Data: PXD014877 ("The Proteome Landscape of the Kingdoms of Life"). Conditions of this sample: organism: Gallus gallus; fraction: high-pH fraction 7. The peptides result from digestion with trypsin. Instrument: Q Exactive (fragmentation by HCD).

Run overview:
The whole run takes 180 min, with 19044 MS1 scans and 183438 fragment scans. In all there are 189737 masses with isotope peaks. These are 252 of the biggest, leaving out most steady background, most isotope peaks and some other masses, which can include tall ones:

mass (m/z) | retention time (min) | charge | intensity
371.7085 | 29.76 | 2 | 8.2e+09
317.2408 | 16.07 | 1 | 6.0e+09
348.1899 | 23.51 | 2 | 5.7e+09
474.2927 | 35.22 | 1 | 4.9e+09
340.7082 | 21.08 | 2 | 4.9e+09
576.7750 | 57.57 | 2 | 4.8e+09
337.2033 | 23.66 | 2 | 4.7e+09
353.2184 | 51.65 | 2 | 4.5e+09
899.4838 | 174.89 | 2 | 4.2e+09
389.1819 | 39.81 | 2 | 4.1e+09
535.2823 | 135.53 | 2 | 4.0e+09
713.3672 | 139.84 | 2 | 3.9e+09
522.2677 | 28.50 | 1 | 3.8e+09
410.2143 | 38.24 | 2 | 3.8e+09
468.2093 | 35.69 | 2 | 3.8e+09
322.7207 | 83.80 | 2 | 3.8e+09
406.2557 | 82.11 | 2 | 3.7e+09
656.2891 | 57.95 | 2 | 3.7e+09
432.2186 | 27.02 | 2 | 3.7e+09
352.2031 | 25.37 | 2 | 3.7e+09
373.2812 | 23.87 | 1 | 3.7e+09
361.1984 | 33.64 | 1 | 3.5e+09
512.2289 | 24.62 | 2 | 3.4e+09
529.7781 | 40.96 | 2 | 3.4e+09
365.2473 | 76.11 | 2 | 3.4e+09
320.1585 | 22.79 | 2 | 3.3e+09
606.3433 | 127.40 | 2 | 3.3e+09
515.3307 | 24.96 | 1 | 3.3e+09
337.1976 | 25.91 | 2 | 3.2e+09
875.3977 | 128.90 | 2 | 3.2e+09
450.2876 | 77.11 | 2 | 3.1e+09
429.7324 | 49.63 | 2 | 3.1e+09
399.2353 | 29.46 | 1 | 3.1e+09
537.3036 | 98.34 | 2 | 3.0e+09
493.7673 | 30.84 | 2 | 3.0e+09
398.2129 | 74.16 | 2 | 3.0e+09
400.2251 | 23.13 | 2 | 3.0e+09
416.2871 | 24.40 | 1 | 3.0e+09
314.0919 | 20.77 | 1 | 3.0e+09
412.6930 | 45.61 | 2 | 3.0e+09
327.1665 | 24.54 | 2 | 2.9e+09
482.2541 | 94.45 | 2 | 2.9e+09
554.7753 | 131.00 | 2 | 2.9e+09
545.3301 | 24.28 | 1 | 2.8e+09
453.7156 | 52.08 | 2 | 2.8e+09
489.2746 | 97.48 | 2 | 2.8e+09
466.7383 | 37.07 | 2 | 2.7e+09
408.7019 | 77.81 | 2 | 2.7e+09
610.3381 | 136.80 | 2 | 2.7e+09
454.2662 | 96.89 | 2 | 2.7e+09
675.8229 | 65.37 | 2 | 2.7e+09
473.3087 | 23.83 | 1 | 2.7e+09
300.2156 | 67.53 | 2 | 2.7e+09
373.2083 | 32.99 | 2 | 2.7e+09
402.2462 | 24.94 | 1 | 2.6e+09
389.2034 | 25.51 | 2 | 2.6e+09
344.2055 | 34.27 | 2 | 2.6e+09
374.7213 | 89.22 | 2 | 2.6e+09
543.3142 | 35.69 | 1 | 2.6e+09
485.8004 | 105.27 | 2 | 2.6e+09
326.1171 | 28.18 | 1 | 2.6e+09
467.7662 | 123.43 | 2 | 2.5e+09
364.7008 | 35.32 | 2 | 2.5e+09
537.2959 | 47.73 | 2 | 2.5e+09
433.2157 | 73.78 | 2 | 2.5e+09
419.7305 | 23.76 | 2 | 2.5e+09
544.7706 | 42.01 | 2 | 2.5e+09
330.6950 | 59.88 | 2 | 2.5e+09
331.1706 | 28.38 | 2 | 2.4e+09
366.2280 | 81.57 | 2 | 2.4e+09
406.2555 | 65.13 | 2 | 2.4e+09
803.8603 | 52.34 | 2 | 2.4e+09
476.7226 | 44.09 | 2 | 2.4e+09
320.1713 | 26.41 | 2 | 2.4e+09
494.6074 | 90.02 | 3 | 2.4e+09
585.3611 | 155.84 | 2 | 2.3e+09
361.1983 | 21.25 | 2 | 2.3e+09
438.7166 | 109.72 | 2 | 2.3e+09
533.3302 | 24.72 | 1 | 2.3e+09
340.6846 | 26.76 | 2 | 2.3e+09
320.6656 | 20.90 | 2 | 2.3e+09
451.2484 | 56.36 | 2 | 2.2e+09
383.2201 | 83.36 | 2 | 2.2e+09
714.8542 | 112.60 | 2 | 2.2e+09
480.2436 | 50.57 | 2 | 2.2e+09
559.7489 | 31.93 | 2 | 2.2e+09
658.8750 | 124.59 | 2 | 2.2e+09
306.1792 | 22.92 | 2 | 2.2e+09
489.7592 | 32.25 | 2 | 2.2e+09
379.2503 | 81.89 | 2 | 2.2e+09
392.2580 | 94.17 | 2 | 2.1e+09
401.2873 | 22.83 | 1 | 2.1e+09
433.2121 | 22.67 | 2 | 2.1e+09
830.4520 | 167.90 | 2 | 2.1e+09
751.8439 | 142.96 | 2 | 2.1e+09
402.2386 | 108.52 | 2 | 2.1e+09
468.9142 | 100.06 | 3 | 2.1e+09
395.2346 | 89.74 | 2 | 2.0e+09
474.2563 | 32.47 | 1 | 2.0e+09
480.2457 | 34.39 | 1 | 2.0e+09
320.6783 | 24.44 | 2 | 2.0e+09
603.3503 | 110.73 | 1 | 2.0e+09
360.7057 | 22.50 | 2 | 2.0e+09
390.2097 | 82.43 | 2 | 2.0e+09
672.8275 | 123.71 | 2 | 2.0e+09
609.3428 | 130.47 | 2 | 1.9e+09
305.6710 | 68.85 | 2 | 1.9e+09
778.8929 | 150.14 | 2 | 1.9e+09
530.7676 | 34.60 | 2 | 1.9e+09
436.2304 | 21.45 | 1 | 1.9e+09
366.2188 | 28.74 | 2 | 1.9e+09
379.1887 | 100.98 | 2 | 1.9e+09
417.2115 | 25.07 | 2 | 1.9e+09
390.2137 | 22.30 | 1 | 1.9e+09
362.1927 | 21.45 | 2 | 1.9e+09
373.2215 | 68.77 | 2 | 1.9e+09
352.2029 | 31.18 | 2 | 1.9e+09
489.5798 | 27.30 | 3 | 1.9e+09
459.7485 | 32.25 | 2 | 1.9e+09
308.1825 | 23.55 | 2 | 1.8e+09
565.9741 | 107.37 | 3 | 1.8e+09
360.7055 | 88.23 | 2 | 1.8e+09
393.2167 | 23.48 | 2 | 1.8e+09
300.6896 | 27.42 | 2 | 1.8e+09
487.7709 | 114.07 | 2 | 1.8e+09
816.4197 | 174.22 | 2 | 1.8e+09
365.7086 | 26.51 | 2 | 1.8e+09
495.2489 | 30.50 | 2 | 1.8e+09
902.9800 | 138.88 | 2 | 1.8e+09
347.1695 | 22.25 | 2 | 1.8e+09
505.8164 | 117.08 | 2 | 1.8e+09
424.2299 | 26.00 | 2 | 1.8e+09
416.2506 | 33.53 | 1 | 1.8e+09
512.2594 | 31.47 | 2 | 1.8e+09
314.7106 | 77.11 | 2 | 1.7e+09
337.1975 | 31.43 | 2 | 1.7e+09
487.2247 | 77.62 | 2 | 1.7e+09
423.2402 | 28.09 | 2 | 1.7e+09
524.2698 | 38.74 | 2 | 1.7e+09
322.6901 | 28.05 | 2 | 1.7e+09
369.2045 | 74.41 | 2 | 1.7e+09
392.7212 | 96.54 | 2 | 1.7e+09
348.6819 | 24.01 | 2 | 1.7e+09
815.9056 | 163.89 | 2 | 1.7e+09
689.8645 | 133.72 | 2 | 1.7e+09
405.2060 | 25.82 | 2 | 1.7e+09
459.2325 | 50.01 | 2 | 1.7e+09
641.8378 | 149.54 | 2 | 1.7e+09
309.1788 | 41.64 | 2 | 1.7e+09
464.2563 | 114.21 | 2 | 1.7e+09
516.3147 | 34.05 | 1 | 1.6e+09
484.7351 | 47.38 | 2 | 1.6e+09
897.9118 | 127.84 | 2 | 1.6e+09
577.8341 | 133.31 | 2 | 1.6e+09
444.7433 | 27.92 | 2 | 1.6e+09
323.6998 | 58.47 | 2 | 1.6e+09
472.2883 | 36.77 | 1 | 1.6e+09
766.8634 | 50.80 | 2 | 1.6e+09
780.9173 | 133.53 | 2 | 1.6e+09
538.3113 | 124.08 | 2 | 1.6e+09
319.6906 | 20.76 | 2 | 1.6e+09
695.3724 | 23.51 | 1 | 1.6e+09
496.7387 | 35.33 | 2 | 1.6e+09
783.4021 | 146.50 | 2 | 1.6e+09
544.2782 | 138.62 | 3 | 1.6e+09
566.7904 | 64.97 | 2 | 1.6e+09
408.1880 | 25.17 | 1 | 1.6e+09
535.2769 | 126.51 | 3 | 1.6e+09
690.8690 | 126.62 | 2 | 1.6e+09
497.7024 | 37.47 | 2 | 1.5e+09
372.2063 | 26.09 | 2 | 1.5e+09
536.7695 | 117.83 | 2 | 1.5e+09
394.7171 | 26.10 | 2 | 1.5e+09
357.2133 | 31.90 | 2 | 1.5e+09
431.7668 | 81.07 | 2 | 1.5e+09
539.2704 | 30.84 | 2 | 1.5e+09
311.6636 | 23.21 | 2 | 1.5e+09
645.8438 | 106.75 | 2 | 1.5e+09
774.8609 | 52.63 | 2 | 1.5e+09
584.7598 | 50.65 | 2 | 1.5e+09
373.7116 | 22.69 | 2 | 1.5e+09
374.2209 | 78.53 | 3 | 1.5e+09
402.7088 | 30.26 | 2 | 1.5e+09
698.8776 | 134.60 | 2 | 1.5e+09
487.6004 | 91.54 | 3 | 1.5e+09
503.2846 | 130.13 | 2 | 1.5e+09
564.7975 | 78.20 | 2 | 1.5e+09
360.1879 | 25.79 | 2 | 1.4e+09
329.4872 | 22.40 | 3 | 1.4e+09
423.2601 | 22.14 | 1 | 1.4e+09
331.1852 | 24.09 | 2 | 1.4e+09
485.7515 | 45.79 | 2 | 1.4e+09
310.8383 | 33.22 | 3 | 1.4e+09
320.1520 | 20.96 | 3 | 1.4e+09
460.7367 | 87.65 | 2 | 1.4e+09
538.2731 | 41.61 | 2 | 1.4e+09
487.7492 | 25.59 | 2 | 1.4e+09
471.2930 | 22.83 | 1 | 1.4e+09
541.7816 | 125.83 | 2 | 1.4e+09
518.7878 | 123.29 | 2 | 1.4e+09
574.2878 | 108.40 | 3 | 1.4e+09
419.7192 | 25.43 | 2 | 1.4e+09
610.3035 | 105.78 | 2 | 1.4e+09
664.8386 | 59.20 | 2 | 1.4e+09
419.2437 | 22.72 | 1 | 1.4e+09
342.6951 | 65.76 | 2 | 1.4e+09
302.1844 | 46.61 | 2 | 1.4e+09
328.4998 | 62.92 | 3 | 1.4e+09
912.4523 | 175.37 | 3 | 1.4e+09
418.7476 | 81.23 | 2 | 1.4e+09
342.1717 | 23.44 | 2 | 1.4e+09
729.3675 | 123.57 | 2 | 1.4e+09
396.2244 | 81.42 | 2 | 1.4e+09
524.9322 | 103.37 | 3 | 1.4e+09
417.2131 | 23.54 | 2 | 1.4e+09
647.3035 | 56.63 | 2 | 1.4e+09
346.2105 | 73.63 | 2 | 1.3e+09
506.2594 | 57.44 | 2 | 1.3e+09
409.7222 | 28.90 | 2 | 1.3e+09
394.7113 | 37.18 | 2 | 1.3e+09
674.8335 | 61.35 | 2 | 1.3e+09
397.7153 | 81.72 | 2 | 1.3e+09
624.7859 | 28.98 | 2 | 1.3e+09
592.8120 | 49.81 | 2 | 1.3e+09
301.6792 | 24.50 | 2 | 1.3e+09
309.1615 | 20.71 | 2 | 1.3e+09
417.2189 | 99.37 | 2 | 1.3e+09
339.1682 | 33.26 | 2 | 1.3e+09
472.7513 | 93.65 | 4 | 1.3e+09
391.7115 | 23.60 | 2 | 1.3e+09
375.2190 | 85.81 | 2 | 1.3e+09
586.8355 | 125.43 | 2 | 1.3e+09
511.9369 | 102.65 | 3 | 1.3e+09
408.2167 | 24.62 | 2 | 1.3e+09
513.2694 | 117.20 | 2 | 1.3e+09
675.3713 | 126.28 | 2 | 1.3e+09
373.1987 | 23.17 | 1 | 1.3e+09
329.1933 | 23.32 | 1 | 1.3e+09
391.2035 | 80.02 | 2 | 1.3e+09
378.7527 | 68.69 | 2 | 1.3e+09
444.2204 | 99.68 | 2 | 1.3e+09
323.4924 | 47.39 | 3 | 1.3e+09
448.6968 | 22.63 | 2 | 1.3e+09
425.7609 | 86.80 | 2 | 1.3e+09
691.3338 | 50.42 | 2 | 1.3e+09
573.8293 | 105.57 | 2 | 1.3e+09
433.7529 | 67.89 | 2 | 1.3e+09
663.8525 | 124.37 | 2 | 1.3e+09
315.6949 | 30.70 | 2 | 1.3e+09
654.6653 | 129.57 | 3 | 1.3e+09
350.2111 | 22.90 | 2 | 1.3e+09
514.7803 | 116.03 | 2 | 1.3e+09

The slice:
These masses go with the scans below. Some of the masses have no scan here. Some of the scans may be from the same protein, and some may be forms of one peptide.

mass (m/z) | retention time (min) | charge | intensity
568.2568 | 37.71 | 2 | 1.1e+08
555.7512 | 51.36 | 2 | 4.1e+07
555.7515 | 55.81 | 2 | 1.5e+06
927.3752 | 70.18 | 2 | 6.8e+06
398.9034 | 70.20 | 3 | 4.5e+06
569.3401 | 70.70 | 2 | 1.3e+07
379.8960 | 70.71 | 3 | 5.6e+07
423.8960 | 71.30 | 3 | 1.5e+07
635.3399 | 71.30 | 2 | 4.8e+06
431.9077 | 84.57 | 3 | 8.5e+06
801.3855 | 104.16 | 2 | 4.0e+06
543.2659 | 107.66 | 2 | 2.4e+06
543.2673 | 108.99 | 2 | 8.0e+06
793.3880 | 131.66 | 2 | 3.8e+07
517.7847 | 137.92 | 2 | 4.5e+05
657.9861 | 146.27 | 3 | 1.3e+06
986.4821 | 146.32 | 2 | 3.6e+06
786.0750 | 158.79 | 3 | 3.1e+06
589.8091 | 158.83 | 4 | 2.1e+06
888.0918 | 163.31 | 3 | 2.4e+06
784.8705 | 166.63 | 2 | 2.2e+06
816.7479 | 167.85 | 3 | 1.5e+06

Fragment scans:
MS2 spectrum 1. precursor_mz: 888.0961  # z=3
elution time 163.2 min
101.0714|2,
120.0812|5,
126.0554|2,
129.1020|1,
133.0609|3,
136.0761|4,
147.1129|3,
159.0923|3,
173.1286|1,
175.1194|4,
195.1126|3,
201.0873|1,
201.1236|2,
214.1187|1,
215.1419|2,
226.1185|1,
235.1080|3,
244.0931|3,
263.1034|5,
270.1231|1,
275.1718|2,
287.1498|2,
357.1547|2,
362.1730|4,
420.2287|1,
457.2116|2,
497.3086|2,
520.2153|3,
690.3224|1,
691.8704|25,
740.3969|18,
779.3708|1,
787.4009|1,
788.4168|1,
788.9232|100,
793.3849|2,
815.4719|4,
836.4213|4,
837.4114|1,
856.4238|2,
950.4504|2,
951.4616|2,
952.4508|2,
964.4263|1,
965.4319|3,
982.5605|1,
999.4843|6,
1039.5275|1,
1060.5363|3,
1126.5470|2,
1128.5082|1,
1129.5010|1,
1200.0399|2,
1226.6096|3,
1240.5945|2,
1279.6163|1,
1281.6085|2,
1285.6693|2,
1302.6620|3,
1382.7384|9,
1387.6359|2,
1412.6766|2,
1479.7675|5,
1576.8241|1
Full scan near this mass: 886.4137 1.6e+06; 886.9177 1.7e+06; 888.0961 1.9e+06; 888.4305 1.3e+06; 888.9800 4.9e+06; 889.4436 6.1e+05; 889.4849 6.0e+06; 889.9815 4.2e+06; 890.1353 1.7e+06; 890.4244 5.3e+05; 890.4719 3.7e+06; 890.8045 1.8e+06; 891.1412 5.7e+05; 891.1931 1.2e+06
Fragment annotation: y1 at 147.1129, y3 at 420.2287, y7 at 836.4213, y8 at 999.4843, y10 at 1226.6096, b3 at 357.1547, b4 at 520.2153, b6 at 690.3224, y1-H2O at 129.1020, imm. Q at 101.0714, imm. Y at 136.0761
Best match: NNQYVAC[Carbamidomethyl]GSVSGVVNLYTTDVC[Carbamidomethyl]LK picked at isotope +1
Certainty: 0.90
Other contenders: none
Source protein: U3 small nucleolar RNA-associated protein 18 homolog (UTP18, A0A8V1AGS5)

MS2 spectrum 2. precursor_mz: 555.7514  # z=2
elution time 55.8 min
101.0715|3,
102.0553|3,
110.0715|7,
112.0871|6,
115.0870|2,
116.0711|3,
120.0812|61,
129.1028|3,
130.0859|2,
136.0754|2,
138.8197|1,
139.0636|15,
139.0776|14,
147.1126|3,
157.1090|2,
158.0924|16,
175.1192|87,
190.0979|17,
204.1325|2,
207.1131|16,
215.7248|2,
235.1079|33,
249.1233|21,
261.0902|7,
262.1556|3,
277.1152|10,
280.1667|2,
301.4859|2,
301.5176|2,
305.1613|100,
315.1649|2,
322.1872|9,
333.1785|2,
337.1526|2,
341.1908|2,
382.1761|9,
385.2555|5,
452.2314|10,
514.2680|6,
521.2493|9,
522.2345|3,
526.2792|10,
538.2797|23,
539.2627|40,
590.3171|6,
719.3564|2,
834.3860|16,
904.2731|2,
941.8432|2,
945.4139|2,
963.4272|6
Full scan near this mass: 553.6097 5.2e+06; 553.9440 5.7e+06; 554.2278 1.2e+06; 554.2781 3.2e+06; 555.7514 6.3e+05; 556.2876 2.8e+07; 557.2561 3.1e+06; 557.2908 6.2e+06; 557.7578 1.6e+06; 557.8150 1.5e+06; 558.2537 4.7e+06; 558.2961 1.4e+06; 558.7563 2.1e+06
Fragment annotation: y1 at 147.1126, y2 at 204.1325, y3 at 333.1785, y6 at 590.3171, y7 at 719.3564, y8 at 834.3860, y9 at 963.4272, b2 at 277.1152, y1-H2O at 129.1028, y1-NH3 at 130.0859, y3-H2O at 315.1649, y9-H2O at 945.4139, a2 at 249.1233, imm. E at 102.0553, imm. F at 120.0812
Best match: FEDEGSLEGK
Certainty: 0.99
Other contenders: none
Source protein: U3 small nucleolar RNA-associated protein 18 homolog (UTP18, A0A8V1AGS5)

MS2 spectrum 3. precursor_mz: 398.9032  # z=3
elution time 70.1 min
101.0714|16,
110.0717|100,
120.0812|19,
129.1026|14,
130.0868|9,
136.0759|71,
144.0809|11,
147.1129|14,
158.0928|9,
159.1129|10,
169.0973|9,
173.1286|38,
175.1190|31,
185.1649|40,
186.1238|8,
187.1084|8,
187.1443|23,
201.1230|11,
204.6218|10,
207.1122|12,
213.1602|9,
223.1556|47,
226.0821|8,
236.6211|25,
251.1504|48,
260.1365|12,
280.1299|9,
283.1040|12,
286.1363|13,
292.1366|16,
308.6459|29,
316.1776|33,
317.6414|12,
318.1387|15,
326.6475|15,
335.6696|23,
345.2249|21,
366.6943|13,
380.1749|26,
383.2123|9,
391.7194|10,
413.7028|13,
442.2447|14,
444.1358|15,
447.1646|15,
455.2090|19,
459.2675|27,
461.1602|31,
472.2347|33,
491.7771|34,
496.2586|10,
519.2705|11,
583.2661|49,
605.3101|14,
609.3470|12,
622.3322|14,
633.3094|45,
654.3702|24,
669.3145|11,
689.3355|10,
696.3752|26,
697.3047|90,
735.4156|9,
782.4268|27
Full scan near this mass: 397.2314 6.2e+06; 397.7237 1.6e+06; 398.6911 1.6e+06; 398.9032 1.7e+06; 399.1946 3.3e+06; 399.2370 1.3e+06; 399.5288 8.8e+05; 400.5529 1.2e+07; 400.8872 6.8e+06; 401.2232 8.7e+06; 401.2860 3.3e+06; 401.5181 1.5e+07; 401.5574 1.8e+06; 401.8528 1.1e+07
Fragment annotation: y1 at 175.1190, y5 at 654.3702, y6 at 782.4268, y6(2+) at 391.7194, y8(2+) at 491.7771, b2 at 213.1602, y1-NH3 at 158.0928, a2 at 185.1649, imm. Q at 101.0714, imm. H at 110.0717
Best match: VLSIQSH[Carbamidomethyl]VVR
Certainty: 0.35
Other contenders: none
Source protein: Pyridoxal kinase (PDXK, A0A8V0YBU4), if the peptide is right

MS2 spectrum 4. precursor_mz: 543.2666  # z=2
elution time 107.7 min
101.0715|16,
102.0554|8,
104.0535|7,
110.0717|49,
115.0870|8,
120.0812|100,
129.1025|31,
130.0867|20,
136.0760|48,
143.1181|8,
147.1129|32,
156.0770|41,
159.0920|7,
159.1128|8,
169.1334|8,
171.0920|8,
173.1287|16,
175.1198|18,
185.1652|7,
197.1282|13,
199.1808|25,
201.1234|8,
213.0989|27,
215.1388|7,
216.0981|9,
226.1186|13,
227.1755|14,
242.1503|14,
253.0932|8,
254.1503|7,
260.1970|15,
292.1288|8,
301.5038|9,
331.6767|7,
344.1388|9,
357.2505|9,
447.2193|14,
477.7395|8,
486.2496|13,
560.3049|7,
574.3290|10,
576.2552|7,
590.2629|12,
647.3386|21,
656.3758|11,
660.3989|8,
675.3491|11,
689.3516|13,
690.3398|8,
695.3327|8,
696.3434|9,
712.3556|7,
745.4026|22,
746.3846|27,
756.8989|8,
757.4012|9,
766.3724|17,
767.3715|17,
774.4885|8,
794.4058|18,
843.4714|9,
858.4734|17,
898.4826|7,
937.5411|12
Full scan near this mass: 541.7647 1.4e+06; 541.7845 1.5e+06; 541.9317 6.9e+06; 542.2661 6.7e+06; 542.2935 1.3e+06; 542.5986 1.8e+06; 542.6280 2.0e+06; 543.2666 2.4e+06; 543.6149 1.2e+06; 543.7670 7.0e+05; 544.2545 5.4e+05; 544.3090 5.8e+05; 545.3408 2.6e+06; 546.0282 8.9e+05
Fragment annotation: y1 at 147.1129, y4 at 447.2193, y5 at 560.3049, y6 at 647.3386, y7 at 794.4058, b3 at 292.1288, y1-H2O at 129.1025, y1-NH3 at 130.0867, imm. F at 120.0812
Best match: SGFFSIANN[Deamidated]K
Certainty: 0.75
Other contenders: SGFFSIAN[Deamidated]NK, probability 0.20
Too few site-determining ions to place the modification firmly.
Source protein: U3 small nucleolar RNA-associated protein 18 homolog (UTP18, A0A8V1AGS5)

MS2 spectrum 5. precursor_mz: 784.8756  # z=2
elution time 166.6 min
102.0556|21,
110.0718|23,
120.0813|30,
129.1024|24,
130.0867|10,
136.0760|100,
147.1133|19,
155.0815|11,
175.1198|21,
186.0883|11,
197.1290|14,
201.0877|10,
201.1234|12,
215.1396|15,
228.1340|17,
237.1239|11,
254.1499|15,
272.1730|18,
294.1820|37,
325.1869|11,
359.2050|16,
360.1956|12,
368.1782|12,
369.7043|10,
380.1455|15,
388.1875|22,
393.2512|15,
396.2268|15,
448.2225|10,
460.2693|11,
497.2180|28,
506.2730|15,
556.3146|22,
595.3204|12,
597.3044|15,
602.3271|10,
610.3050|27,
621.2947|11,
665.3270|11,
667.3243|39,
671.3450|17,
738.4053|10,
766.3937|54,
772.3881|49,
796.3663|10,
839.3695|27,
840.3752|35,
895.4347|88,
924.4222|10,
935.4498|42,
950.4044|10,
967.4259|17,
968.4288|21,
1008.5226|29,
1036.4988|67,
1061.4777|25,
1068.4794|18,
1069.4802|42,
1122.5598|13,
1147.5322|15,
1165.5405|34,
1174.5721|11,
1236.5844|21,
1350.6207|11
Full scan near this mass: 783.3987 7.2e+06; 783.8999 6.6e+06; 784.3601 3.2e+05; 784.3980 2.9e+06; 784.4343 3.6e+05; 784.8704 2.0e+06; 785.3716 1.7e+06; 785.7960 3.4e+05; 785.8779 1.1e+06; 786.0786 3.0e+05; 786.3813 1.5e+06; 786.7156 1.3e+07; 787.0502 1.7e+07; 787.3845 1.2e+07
Fragment annotation: y1 at 175.1198, y2 at 272.1730, y3 at 359.2050, y4 at 506.2730, y5 at 621.2947, y7 at 839.3695, y8 at 967.4259, y9 at 1068.4794, b3 at 388.1875, b5 at 602.3271, y8-NH3 at 950.4044, a2 at 197.1290, a3 at 360.1956, imm. F at 120.0813, imm. Y at 136.0760
Best match: [Gln->pyro-Glu]-QIYLTQSMDFSPR
Certainty: 0.99
Other contenders: none
Source protein: U3 small nucleolar RNA-associated protein 18 homolog (UTP18, A0A8V1AGS5)

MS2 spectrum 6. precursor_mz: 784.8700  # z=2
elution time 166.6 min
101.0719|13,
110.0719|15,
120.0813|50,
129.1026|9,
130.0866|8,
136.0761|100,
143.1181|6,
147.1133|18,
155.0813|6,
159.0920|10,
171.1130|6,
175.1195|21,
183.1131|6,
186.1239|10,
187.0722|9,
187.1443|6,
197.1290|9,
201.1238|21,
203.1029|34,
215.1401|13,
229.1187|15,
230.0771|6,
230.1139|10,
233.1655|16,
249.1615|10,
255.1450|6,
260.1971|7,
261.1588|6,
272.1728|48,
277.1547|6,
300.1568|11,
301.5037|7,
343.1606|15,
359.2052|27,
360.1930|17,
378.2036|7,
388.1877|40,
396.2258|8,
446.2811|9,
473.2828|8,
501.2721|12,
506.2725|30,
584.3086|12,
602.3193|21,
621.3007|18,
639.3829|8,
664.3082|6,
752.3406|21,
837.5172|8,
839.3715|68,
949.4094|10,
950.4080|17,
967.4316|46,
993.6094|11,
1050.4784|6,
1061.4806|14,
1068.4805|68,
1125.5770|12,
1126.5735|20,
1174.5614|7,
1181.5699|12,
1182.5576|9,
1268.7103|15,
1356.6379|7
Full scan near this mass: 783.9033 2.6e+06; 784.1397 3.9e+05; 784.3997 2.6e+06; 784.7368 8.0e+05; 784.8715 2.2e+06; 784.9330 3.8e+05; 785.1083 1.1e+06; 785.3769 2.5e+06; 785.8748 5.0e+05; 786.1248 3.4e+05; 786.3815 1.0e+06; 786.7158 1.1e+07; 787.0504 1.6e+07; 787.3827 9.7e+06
The same precursor as scan 5 and at about the same time. Recurring here: scan 5's y1, y2, y3, y4, y5, y7, y8 and y9.
Fragment annotation: y1 at 175.1195, y2 at 272.1728, y3 at 359.2052, y4 at 506.2725, y5 at 621.3007, y6 at 752.3406, y7 at 839.3715, y8 at 967.4316, y9 at 1068.4805, y10 at 1181.5699, b3 at 388.1877, b4 at 501.2721, b5 at 602.3193, y2-NH3 at 255.1450, y8-NH3 at 950.4080, y9-H2O at 1050.4784, y11-NH3(2+) at 664.3082, b5-H2O at 584.3086, a2 at 197.1290, a3 at 360.1930, LT-CO internal at 187.1443, LT internal at 215.1401, TQ internal at 230.1139, IY-CO internal at 249.1615, IY internal at 277.1547, YLT internal at 378.2036, imm. Q at 101.0719, imm. F at 120.0813, imm. Y at 136.0761
Best match: [Gln->pyro-Glu]-QIYLTQSMDFSPR
Certainty: 0.90
Other contenders: none
Source protein: U3 small nucleolar RNA-associated protein 18 homolog (UTP18, A0A8V1AGS5)
Likely also present: DAISGMGVVVHIIEK [z=2] - y1 at 147.1133, b2 at 187.0722, b3 at 300.1568, y5 at 639.3829, y7 at 837.5172, y9 at 993.6094, y12 at 1268.7103

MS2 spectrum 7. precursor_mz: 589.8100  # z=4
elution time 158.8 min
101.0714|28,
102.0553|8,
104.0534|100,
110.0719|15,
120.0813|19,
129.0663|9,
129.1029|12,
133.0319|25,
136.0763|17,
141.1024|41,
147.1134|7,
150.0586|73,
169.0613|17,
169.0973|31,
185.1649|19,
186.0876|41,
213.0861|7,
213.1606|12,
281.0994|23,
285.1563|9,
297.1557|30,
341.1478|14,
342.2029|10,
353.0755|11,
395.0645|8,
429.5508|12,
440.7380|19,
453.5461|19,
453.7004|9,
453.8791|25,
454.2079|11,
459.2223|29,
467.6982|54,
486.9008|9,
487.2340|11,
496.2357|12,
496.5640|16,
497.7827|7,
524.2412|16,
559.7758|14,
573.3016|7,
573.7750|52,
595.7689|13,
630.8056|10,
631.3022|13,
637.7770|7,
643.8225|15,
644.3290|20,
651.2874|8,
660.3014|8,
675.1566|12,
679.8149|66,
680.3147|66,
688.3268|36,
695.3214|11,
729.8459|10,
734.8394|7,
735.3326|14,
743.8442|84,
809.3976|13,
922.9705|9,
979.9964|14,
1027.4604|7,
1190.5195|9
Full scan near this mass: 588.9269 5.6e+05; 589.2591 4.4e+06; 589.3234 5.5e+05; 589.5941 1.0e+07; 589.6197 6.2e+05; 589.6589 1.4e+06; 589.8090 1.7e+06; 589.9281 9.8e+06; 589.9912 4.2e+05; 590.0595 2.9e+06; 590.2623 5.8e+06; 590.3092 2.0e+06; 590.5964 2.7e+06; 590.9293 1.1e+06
Fragment annotation: y1 at 147.1134, y15(2+) at 922.9705, y16(2+) at 979.9964, b2 at 186.0876, b3 at 285.1563, y1-H2O at 129.1029, b2-NH3 at 169.0613, imm. Q at 101.0714, imm. E at 102.0553, imm. H at 110.0719, imm. Y at 136.0763
Best match: GQVLNSDELHELYEGLK[Carbamidomethyl]LNK
Certainty: 0.20
Other contenders: GQVLNSDELH[Carbamidomethyl]ELYEGLKLNK, probability 0.05
Too few site-determining ions to place the modification firmly.
Source protein: Pyridoxal kinase (PDXK, A0A8V0YBU4), if the peptide is right

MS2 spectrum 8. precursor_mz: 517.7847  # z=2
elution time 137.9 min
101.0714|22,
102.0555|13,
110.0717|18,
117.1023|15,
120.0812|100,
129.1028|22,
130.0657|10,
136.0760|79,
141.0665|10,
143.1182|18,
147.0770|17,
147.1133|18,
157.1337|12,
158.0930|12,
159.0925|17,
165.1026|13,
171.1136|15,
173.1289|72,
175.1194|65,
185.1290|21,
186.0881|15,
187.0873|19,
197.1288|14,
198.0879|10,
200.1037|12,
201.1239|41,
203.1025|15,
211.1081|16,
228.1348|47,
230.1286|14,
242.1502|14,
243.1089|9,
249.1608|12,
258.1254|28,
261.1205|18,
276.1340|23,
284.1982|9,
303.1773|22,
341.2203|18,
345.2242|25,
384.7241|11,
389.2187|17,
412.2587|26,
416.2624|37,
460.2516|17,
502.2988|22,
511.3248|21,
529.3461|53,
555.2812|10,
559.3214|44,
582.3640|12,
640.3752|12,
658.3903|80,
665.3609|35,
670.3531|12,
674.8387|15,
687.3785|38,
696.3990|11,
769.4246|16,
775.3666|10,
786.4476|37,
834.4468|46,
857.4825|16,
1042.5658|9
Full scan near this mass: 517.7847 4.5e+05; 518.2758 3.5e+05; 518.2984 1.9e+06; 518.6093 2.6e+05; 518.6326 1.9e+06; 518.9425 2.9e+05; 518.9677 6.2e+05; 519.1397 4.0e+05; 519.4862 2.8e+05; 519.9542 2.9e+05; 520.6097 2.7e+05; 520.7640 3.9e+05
Fragment annotation: y1 at 175.1194, y3 at 345.2242, y4 at 460.2516, y5 at 559.3214, y6 at 687.3785, y7 at 834.4468, b2 at 201.1239, y1-NH3 at 158.0930, y6-NH3 at 670.3531, a2 at 173.1289, LFQ internal at 389.2187, imm. Q at 101.0714, imm. F at 120.0812
Best match: SLFQVDGIR
Certainty: 0.99
Other contenders: none
Source protein: U3 small nucleolar RNA-associated protein 18 homolog (UTP18, A0A8V1AGS5)

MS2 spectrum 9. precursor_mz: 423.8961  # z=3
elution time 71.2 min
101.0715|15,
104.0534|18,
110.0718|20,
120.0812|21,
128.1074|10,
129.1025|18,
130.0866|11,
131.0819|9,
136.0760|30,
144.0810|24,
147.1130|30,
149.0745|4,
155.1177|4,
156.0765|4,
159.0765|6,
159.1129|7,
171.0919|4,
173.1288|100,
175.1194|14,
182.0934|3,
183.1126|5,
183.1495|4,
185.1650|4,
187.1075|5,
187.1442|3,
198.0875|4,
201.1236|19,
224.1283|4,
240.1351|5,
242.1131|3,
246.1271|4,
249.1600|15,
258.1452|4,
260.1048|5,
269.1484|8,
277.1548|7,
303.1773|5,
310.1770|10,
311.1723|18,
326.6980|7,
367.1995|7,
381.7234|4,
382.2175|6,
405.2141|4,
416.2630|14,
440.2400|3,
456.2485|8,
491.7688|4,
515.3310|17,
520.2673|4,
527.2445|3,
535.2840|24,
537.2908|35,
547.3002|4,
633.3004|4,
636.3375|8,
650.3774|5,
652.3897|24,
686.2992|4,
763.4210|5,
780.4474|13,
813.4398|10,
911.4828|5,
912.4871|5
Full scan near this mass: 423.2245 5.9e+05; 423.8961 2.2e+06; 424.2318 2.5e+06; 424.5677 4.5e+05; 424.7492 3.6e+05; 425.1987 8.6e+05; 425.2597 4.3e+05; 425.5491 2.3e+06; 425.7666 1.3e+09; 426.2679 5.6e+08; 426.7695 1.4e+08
Fragment annotation: y1 at 175.1194, y2 at 303.1773, y3 at 416.2630, y4 at 515.3310, y5 at 652.3897, y5(2+) at 326.6980, y6 at 780.4474, y7 at 911.4828, y7(2+) at 456.2485, y8(2+) at 491.7688, y9(2+) at 535.2840, b2 at 201.1236, y6-NH3 at 763.4210, y6-NH3(2+) at 382.2175, b2-H2O at 183.1126, a2 at 173.1288, SA-CO internal at 131.0819, SA internal at 159.0765, VS-CO internal at 159.1129, VS internal at 187.1075, VSA-H2O internal at 240.1351, VSA internal at 258.1452, MQ internal at 260.1048, imm. Q at 101.0715, imm. M at 104.0534, imm. H at 110.0718, y7 13C at 912.4871
Best match: TVSAMQHVLQR
Certainty: 0.99
Other contenders: none
Source protein: Pyridoxal kinase (PDXK, A0A8V0YBU4)

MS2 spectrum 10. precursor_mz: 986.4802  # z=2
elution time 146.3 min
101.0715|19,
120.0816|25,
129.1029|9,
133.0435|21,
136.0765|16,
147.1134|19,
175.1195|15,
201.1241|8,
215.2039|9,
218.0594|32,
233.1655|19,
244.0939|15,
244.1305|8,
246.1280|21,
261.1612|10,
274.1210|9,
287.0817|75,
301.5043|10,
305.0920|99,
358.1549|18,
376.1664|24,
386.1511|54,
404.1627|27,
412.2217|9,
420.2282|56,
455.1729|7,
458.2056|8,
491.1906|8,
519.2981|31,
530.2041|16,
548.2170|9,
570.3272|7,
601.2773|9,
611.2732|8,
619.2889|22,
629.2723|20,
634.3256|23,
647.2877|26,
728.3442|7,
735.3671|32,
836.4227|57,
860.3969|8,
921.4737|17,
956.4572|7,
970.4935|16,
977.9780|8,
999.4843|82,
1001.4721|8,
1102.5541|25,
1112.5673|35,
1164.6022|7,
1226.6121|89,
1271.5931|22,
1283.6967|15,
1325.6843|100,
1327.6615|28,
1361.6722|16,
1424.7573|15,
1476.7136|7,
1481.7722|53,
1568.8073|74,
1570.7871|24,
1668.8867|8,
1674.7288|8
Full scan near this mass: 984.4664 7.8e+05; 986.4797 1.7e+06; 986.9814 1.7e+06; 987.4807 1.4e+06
Fragment annotation: y1 at 147.1134, y3 at 420.2282, y4 at 519.2981, y5 at 634.3256, y6 at 735.3671, y7 at 836.4227, y8 at 999.4843, y9 at 1112.5673, y10 at 1226.6121, y11 at 1325.6843, y12 at 1424.7573, y13 at 1481.7722, y14 at 1568.8073, b2 at 218.0594, b3 at 305.0920, b4 at 404.1627, b5 at 491.1906, b6 at 548.2170, b7 at 647.2877, b9 at 860.3969, y1-H2O at 129.1029, b3-H2O at 287.0817, b4-H2O at 386.1511, b6-H2O at 530.2041, b7-H2O at 629.2723, b8-H2O at 728.3442, b10-NH3 at 956.4572, a1 at 133.0435, a4 at 376.1664, a7 at 619.2889, parent-NH3(2+) at 977.9780, GSV internal at 244.1305, C[Carbamidomethyl]L-CO internal at 246.1280, C[Carbamidomethyl]L internal at 274.1210, imm. Y at 136.0765
Best match: C[Carbamidomethyl]GSVSGVVNLYTTDVC[Carbamidomethyl]LK
Certainty: 0.99
Other contenders: none
Source protein: U3 small nucleolar RNA-associated protein 18 homolog (UTP18, A0A8V1AGS5)

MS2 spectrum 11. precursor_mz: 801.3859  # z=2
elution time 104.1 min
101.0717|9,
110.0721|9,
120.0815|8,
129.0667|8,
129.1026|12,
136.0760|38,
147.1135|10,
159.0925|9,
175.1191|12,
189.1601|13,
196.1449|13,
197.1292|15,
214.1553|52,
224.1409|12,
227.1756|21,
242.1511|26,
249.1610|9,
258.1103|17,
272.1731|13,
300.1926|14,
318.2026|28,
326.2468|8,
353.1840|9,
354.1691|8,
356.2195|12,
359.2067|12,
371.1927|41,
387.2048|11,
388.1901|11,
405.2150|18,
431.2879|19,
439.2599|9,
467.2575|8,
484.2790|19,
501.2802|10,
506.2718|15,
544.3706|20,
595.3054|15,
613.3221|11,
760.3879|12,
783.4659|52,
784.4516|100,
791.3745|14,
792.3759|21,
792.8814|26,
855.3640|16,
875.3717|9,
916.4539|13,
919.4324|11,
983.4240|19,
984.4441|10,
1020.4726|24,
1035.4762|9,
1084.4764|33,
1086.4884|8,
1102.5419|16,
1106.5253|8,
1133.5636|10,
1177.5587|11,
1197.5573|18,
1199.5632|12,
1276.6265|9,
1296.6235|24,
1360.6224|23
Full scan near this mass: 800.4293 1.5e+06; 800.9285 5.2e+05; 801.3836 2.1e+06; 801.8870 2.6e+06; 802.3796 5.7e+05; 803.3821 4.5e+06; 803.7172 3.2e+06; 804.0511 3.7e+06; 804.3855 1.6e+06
Against scan 5, this peptide measures about 33.02 Da heavier. Recurring here: that scan's y1, y2, y3 and y4.
Fragment annotation: y1 at 175.1191, y2 at 272.1731, y3 at 359.2067, y4 at 506.2718, y7 at 855.3640, y8 at 983.4240, y9 at 1084.4764, y10 at 1197.5573, y11 at 1360.6224, b2 at 242.1511, b3 at 405.2150, y7-CH4SO at 791.3745, y8-CH4SO at 919.4324, y9-CH4SO at 1020.4726, y10-CH4SO at 1133.5636, y11-CH4SO at 1296.6235, b2-H2O at 224.1409, b3-H2O at 387.2048, b3-NH3 at 388.1901, b4-NH3 at 501.2802, a1 at 101.0717, a2 at 214.1553, parent-H2O(2+) at 792.3759, parent-NH3(2+) at 792.8814, imm. F at 120.0815, imm. Y at 136.0760
Best match: QIYLTQSM[Oxidation]DFSPR
Certainty: 0.99
Other contenders: none
Source protein: U3 small nucleolar RNA-associated protein 18 homolog (UTP18, A0A8V1AGS5)

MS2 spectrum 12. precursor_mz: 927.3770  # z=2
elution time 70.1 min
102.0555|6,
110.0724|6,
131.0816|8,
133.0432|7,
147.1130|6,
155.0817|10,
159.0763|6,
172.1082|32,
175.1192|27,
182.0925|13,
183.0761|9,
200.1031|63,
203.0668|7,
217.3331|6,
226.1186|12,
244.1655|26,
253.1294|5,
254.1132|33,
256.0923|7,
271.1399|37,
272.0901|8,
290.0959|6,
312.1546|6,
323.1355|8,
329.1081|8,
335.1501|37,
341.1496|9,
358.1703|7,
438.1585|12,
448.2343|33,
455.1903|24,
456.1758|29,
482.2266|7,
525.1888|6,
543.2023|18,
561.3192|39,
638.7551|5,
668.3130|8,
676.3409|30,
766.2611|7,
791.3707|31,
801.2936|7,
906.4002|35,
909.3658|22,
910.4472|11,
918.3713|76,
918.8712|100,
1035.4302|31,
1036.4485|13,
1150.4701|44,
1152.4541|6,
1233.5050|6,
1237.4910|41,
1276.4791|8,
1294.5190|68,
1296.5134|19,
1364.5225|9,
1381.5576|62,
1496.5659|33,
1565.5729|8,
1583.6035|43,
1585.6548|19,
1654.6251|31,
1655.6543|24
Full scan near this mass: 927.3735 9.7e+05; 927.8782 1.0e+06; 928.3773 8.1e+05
Fragment annotation: y1 at 175.1192, y2 at 335.1501, y3 at 448.2343, y4 at 561.3192, y5 at 676.3409, y6 at 791.3707, y7 at 906.4002, y8 at 1035.4302, y9 at 1150.4701, y10 at 1237.4910, y11 at 1294.5190, y12 at 1381.5576, y13 at 1496.5659, y14 at 1583.6035, y15 at 1654.6251, b2 at 200.1031, b3 at 271.1399, b4 at 358.1703, y11-H2O(2+) at 638.7551, y12-NH3 at 1364.5225, y14-H2O at 1565.5729, b2-H2O at 182.0925, b2-NH3 at 183.0761, b3-H2O at 253.1294, b3-NH3 at 254.1132, b4-NH3 at 341.1496, b5-H2O at 455.1903, b5-NH3 at 456.1758, b6-NH3 at 543.2023, b9-H2O at 801.2936, a2 at 172.1082, parent-H2O(2+) at 918.3713, parent-NH3(2+) at 918.8712, AS-CO internal at 131.0816, AS internal at 159.0763, SD internal at 203.0668, SDS internal at 290.0959, imm. E at 102.0555, imm. C(cam) at 133.0432
Best match: QAASDSGSDEDDDLLC[Carbamidomethyl]R
Certainty: 0.99
Other contenders: none
Source protein: U3 small nucleolar RNA-associated protein 18 homolog (UTP18, A0A8V1AGS5)

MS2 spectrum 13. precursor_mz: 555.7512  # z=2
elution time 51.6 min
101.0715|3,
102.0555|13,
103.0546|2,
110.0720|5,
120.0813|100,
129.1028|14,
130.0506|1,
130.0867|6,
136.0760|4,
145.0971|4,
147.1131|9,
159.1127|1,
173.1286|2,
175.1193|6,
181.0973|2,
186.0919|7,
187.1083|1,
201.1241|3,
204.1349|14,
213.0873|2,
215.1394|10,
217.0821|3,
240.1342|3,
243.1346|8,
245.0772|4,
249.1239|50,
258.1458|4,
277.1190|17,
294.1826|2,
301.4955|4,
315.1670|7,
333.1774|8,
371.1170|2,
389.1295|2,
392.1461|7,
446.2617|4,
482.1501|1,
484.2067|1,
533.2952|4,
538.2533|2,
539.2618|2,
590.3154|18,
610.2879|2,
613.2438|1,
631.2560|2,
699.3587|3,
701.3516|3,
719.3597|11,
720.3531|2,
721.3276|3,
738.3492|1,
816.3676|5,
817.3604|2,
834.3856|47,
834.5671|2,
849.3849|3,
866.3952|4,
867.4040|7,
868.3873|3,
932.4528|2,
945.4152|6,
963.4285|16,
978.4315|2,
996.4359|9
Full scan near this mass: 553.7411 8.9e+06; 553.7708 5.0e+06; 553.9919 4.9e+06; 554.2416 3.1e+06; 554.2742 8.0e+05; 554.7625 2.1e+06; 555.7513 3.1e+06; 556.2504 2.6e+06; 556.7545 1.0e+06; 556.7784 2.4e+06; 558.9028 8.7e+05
Same precursor as scan 2, but 4 min earlier. The peaks in common include that scan's b2, y1, y2, y3, y6, y7, y8 and y9.
Fragment annotation: y1 at 147.1131, y2 at 204.1349, y3 at 333.1774, y4 at 446.2617, y5 at 533.2952, y6 at 590.3154, y7 at 719.3597, y8 at 834.3856, y9 at 963.4285, b2 at 277.1190, b3 at 392.1461, y1-H2O at 129.1028, y1-NH3 at 130.0867, y2-NH3 at 187.1083, y3-H2O at 315.1670, y5-H2O(2+) at 258.1458, y7-H2O at 701.3516, y8-H2O at 816.3676, y8-NH3 at 817.3604, y9-H2O at 945.4152, a2 at 249.1239, SL-CO internal at 173.1286, SL internal at 201.1241, LE-CO internal at 215.1394, ED-CO internal at 217.0821, LE internal at 243.1346, ED internal at 245.0772, DEGS internal at 389.1295, imm. E at 102.0555, imm. F at 120.0813
Best match: FEDEGSLEGK
Certainty: 0.99
Other contenders: none
Source protein: U3 small nucleolar RNA-associated protein 18 homolog (UTP18, A0A8V1AGS5)

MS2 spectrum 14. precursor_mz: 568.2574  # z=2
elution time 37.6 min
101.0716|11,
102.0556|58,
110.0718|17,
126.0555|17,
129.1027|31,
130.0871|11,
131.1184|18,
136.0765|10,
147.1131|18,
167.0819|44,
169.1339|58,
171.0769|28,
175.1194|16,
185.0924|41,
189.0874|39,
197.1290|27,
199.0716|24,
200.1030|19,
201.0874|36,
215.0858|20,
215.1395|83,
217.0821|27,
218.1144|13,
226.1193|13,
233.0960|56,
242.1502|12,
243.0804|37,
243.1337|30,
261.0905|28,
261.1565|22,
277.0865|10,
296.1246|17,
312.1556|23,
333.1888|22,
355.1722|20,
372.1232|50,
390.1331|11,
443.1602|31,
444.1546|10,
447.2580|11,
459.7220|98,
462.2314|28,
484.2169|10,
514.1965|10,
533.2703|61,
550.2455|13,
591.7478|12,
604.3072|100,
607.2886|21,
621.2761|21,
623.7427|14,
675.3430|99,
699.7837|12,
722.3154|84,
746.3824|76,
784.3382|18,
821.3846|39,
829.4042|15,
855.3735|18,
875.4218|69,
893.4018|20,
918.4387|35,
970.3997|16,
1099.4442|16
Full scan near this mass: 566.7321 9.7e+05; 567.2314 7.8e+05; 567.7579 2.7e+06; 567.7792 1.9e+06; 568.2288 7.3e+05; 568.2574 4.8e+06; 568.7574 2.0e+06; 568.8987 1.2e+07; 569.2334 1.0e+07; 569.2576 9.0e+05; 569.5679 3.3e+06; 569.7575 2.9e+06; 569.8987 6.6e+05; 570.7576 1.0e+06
Fragment annotation: y1 at 175.1194, y3 at 333.1888, y4 at 462.2314, y5 at 533.2703, y6 at 604.3072, y7 at 675.3430, y8 at 746.3824, y9 at 875.4218, b2 at 261.0905, b3 at 390.1331, b2-H2O at 243.0804, b3-H2O at 372.1232, b4-H2O at 443.1602, b5-H2O at 514.1965, a1 at 102.0556, a2 at 233.0960
Best match: EMEAAAAEASR
Certainty: 0.99
Other contenders: none
Source protein: U3 small nucleolar RNA-associated protein 18 homolog (UTP18, A0A8V1AGS5)

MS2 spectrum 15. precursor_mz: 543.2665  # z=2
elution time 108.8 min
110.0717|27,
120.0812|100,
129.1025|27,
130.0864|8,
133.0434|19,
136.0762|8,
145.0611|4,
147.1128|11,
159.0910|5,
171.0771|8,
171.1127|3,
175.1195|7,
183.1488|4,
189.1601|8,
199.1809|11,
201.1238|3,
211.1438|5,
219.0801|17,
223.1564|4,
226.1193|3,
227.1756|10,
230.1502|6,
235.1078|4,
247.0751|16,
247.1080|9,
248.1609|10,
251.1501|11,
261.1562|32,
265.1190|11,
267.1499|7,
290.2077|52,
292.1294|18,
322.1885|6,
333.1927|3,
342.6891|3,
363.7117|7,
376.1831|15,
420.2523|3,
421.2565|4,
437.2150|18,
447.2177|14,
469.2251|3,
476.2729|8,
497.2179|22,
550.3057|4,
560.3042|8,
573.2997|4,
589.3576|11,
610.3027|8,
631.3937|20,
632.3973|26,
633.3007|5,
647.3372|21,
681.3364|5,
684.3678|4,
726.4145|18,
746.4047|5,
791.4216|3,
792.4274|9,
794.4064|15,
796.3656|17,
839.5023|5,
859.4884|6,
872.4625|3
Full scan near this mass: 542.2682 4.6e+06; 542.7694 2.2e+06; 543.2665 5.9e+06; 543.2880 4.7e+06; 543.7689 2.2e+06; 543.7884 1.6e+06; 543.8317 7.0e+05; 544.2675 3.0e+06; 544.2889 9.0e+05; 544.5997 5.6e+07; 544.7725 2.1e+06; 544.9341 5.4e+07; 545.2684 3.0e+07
Fragment annotation: y1 at 147.1128, y2 at 261.1562, y3 at 376.1831, y4 at 447.2177, y5 at 560.3042, y6 at 647.3372, y7 at 794.4064, b2 at 145.0611, b3 at 292.1294, y1-H2O at 129.1025, y1-NH3 at 130.0864, imm. F at 120.0812
Best match: SGFFSIAN[Deamidated]NK
Certainty: 0.95
Other contenders: none
Source protein: U3 small nucleolar RNA-associated protein 18 homolog (UTP18, A0A8V1AGS5)

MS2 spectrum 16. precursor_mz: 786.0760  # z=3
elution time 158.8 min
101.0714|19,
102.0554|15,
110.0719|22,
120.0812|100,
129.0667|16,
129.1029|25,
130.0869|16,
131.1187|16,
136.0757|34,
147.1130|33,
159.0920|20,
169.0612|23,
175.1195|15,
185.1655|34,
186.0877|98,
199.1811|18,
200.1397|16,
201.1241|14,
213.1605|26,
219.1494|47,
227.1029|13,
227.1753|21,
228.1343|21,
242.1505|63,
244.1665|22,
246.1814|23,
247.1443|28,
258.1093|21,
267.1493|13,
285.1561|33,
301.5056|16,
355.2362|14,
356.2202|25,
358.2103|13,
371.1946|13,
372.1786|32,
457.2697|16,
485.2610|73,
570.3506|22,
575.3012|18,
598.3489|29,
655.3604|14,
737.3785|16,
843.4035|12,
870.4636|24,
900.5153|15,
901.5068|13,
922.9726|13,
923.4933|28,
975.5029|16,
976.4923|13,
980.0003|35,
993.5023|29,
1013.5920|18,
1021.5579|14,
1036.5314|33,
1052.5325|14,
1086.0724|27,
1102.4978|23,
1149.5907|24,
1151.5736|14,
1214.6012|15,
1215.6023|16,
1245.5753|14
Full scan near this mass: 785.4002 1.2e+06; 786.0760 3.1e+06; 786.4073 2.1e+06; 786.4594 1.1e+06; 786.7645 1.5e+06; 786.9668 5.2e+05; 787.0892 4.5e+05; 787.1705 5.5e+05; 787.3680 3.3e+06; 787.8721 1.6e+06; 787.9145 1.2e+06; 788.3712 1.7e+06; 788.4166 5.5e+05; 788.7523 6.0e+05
Fragment annotation: y1 at 147.1130, y15(2+) at 922.9726, y16(2+) at 980.0003, y17(2+) at 1036.5314, y18(2+) at 1086.0724, b2 at 186.0877, b3 at 285.1561, y1-H2O at 129.1029, y1-NH3 at 130.0869, b2-NH3 at 169.0612, imm. Q at 101.0714, imm. E at 102.0554, imm. H at 110.0719, imm. Y at 136.0757
Best match: GQVLNSDELHELYEGLK[Carbamidomethyl]LNK
Certainty: 0.30
Other contenders: none
Source protein: Pyridoxal kinase (PDXK, A0A8V0YBU4), if the peptide is right

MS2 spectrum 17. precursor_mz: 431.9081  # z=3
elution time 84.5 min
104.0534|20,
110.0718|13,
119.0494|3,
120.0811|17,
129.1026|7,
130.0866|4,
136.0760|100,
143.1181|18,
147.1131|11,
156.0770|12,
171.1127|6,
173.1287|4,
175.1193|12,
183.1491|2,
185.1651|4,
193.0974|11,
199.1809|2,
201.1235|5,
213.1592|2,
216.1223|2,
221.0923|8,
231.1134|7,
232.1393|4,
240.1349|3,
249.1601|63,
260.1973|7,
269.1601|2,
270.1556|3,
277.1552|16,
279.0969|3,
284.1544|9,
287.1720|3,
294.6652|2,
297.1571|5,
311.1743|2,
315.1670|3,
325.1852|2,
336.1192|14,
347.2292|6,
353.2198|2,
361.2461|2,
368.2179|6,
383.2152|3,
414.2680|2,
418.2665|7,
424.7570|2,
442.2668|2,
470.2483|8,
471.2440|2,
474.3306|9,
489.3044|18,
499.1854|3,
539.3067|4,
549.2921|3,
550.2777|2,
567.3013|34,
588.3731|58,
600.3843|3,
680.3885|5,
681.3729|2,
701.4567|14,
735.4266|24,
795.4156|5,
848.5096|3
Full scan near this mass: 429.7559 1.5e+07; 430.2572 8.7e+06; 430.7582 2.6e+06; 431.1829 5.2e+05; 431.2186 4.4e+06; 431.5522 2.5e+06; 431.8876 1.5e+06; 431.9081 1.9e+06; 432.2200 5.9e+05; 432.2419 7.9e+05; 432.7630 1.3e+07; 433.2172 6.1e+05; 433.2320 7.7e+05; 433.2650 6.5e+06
Fragment annotation: y1 at 175.1193, y4 at 539.3067, y4(2+) at 270.1556, y6 at 735.4266, y6(2+) at 368.2179, y7 at 848.5096, y7(2+) at 424.7570, y5-NH3(2+) at 311.1743, imm. M at 104.0534, imm. H at 110.0718
Best match: MGGSIIPVHQVR
Certainty: 0.35
Other contenders: none
Source protein: U3 small nucleolar RNA-associated protein 18 homolog (UTP18, A0A8V1AGS5), if the peptide is right

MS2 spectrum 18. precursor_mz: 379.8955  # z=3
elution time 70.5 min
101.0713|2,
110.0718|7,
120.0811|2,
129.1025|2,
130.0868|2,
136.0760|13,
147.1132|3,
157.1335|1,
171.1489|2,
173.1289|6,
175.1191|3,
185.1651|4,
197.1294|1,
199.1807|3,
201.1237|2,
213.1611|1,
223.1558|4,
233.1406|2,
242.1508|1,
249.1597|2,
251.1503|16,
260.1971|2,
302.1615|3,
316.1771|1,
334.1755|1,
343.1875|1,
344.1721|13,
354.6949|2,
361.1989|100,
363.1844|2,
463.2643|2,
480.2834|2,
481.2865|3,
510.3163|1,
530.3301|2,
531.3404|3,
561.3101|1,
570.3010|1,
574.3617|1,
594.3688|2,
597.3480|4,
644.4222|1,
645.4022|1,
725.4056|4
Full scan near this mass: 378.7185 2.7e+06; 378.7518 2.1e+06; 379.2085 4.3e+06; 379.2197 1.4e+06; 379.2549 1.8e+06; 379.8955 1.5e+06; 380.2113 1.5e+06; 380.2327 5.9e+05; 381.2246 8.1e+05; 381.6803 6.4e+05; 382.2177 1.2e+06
Fragment annotation: y1 at 175.1191, y4 at 510.3163, y5 at 597.3480, y6 at 725.4056, y8(2+) at 463.2643, b2 at 213.1611, y6-NH3(2+) at 354.6949, a2 at 185.1651, imm. Q at 101.0713, imm. H at 110.0718
Best match: VLSIQSHVVR
Certainty: 0.90
Other contenders: none
Source protein: Pyridoxal kinase (PDXK, A0A8V0YBU4)

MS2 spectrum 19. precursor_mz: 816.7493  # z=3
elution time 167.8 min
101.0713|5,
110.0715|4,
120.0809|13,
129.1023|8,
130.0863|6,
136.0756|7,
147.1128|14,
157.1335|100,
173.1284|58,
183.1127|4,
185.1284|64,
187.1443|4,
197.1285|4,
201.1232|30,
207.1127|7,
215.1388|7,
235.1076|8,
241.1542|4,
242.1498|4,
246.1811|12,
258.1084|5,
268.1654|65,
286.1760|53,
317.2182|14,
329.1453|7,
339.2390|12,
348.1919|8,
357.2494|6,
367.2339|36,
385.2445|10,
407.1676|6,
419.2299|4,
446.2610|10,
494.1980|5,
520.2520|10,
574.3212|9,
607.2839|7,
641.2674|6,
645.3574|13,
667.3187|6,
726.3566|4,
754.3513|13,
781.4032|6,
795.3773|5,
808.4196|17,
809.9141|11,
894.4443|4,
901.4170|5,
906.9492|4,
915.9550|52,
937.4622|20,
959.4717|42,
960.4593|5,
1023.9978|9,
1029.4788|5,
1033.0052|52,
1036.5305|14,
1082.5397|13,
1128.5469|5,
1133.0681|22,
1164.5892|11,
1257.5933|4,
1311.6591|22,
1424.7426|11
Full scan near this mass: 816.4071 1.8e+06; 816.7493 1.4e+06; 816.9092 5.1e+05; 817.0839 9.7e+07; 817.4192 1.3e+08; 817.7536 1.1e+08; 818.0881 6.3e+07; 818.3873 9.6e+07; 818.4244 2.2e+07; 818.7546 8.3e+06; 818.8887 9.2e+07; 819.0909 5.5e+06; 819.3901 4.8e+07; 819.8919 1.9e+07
Fragment annotation: -
Best match: no reliable match
Part of the spectrum fits: AITVFSPDGHLFQVEYAQEAVK [z=3] - y1 at 147.1128, b2 at 185.1284, y2 at 246.1811, b3 at 286.1760, y3 at 317.2182, b4 at 385.2445, y4 at 446.2610, y5 at 574.3212, y6 at 645.3574, y7 at 808.4196, y8 at 937.4622, y9 at 1036.5305, y10 at 1164.5892, y11 at 1311.6591, y12 at 1424.7426

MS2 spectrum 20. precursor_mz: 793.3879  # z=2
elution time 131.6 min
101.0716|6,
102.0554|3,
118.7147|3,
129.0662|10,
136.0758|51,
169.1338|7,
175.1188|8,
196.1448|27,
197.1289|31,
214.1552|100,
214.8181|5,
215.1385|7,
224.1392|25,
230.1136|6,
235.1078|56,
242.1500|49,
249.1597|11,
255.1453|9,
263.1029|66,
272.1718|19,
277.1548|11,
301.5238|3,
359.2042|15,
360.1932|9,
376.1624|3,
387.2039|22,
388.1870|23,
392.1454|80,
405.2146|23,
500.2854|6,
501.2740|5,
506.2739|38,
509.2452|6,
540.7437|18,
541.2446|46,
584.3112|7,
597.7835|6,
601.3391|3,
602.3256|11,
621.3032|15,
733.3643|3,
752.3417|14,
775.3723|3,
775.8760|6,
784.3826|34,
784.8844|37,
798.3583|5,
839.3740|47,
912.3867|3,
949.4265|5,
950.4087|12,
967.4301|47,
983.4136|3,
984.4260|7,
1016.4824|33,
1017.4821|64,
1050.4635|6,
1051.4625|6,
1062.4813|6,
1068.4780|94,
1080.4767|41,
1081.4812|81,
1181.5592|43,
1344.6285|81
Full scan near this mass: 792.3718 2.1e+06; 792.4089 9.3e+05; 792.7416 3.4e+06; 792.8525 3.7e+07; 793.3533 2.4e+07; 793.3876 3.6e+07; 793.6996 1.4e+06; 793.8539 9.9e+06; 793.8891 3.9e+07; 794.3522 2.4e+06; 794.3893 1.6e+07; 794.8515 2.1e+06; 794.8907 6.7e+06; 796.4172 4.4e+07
Against scan 11, this peptide measures about 16.00 Da lighter. Shared peaks include scan 11's b2, b3, y1, y2, y3 and y4. Shifted by that mass: scan 11's y7 to 839.3740, y8 to 967.4301, y9 to 1068.4780, y10 to 1181.5592, y11 to 1344.6285.
Fragment annotation: y1 at 175.1188, y2 at 272.1718, y3 at 359.2042, y4 at 506.2739, y5 at 621.3032, y6 at 752.3417, y7 at 839.3740, y8 at 967.4301, y9 at 1068.4780, y10 at 1181.5592, y11 at 1344.6285, b2 at 242.1500, b3 at 405.2146, y2-NH3 at 255.1453, y8-H2O at 949.4265, y8-NH3 at 950.4087, y9-H2O at 1050.4635, y9-NH3 at 1051.4625, b2-H2O at 224.1392, b3-H2O at 387.2039, b3-NH3 at 388.1870, b4-H2O at 500.2854, b4-NH3 at 501.2740, b5-H2O at 601.3391, b5-NH3 at 602.3256, a1 at 101.0716, a2 at 214.1552, parent-H2O(2+) at 784.3826, LT-H2O internal at 197.1289, LT internal at 215.1385, TQ internal at 230.1136, FS internal at 235.1078, IY-CO internal at 249.1597, DF internal at 263.1029, IY internal at 277.1548, imm. Y at 136.0758, parent-H2O(2+) 13C at 784.8844
Best match: QIYLTQSMDFSPR
Certainty: 0.99
Other contenders: none
Source protein: U3 small nucleolar RNA-associated protein 18 homolog (UTP18, A0A8V1AGS5)

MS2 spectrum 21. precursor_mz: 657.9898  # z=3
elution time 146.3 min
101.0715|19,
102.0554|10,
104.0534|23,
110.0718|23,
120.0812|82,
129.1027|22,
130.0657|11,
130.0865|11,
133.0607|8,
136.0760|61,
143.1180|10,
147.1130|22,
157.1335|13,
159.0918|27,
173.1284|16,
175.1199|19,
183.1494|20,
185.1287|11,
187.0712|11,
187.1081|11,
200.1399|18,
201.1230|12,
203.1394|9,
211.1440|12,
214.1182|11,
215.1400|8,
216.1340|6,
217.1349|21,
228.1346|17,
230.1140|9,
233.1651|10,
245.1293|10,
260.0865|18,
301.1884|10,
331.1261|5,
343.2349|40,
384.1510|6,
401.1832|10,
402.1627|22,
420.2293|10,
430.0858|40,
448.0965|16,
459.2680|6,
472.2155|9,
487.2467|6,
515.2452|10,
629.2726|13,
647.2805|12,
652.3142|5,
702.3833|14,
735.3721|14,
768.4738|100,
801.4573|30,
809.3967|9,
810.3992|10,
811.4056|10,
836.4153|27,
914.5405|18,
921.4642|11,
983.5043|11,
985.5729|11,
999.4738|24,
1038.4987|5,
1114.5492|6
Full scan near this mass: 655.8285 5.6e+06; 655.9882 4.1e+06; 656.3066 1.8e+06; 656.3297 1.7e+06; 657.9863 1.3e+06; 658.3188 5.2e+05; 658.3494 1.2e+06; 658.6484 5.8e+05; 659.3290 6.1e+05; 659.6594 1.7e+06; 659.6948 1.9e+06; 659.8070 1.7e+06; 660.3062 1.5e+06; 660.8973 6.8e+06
Same neutral mass as scan 10, in a different charge state and at about the same time. Shared peaks include that scan's b7, y1, y3, y6, y7 and y8.
Fragment annotation: y1 at 147.1130, y3 at 420.2293, y6 at 735.3721, y7 at 836.4153, y8 at 999.4738, b7 at 647.2805, y1-H2O at 129.1027, y1-NH3 at 130.0865, b7-H2O at 629.2726, parent-NH3(3+) at 652.3142, imm. Y at 136.0760
Best match: C[Carbamidomethyl]GSVSGVVNLYTTDVC[Carbamidomethyl]LK
Certainty: 0.90
Other contenders: none
Source protein: U3 small nucleolar RNA-associated protein 18 homolog (UTP18, A0A8V1AGS5)

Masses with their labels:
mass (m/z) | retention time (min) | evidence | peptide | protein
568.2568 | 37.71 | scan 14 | EMEAAAAEASR | UTP18
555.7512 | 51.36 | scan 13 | FEDEGSLEGK | UTP18
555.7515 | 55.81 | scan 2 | FEDEGSLEGK | UTP18
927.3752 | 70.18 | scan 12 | QAASDSGSDEDDDLLC[Carbamidomethyl]R | UTP18
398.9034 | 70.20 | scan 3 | VLSIQSH[Carbamidomethyl]VVR (only a guess) | PDXK, if the peptide is right
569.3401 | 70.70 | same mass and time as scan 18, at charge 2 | VLSIQSHVVR | PDXK
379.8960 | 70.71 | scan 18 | VLSIQSHVVR | PDXK
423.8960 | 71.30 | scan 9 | TVSAMQHVLQR | PDXK
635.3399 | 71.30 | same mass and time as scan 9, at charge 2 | TVSAMQHVLQR | PDXK
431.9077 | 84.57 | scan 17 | MGGSIIPVHQVR (only a guess) | UTP18, if the peptide is right
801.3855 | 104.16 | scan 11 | QIYLTQSM[Oxidation]DFSPR | UTP18
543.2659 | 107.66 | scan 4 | SGFFSIANN[Deamidated]K (site uncertain) | UTP18
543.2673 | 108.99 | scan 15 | SGFFSIAN[Deamidated]NK | UTP18
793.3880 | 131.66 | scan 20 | QIYLTQSMDFSPR | UTP18
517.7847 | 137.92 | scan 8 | SLFQVDGIR | UTP18
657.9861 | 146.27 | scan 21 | C[Carbamidomethyl]GSVSGVVNLYTTDVC[Carbamidomethyl]LK | UTP18
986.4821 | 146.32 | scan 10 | C[Carbamidomethyl]GSVSGVVNLYTTDVC[Carbamidomethyl]LK | UTP18
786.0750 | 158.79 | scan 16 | GQVLNSDELHELYEGLK[Carbamidomethyl]LNK (only a guess) | PDXK, if the peptide is right
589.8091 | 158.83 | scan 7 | GQVLNSDELHELYEGLK[Carbamidomethyl]LNK (only a guess) | PDXK, if the peptide is right
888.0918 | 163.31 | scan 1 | NNQYVAC[Carbamidomethyl]GSVSGVVNLYTTDVC[Carbamidomethyl]LK picked at isotope +1 | UTP18
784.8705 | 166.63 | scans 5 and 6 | [Gln->pyro-Glu]-QIYLTQSMDFSPR | UTP18
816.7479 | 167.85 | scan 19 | unassigned | -

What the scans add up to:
- Scans 1, 2, 4, 5, 6, 8, 10, 11, 12, 13, 14, 15, 20 and 21: 8 peptides of U3 small nucleolar RNA-associated protein 18 homolog (UTP18, A0A8V1AGS5). These scans cover residues 11-21, 160-176, 232-240, 376-385, 392-415 and 476-498 of its 512 residues. Scan 17 may belong here too.
- Scans 9 and 18: 2 peptides of Pyridoxal kinase (PDXK, A0A8V0YBU4). These scans cover residues 9-18 and 261-271 of its 314 residues. Scans 3, 7 and 16 may belong here too.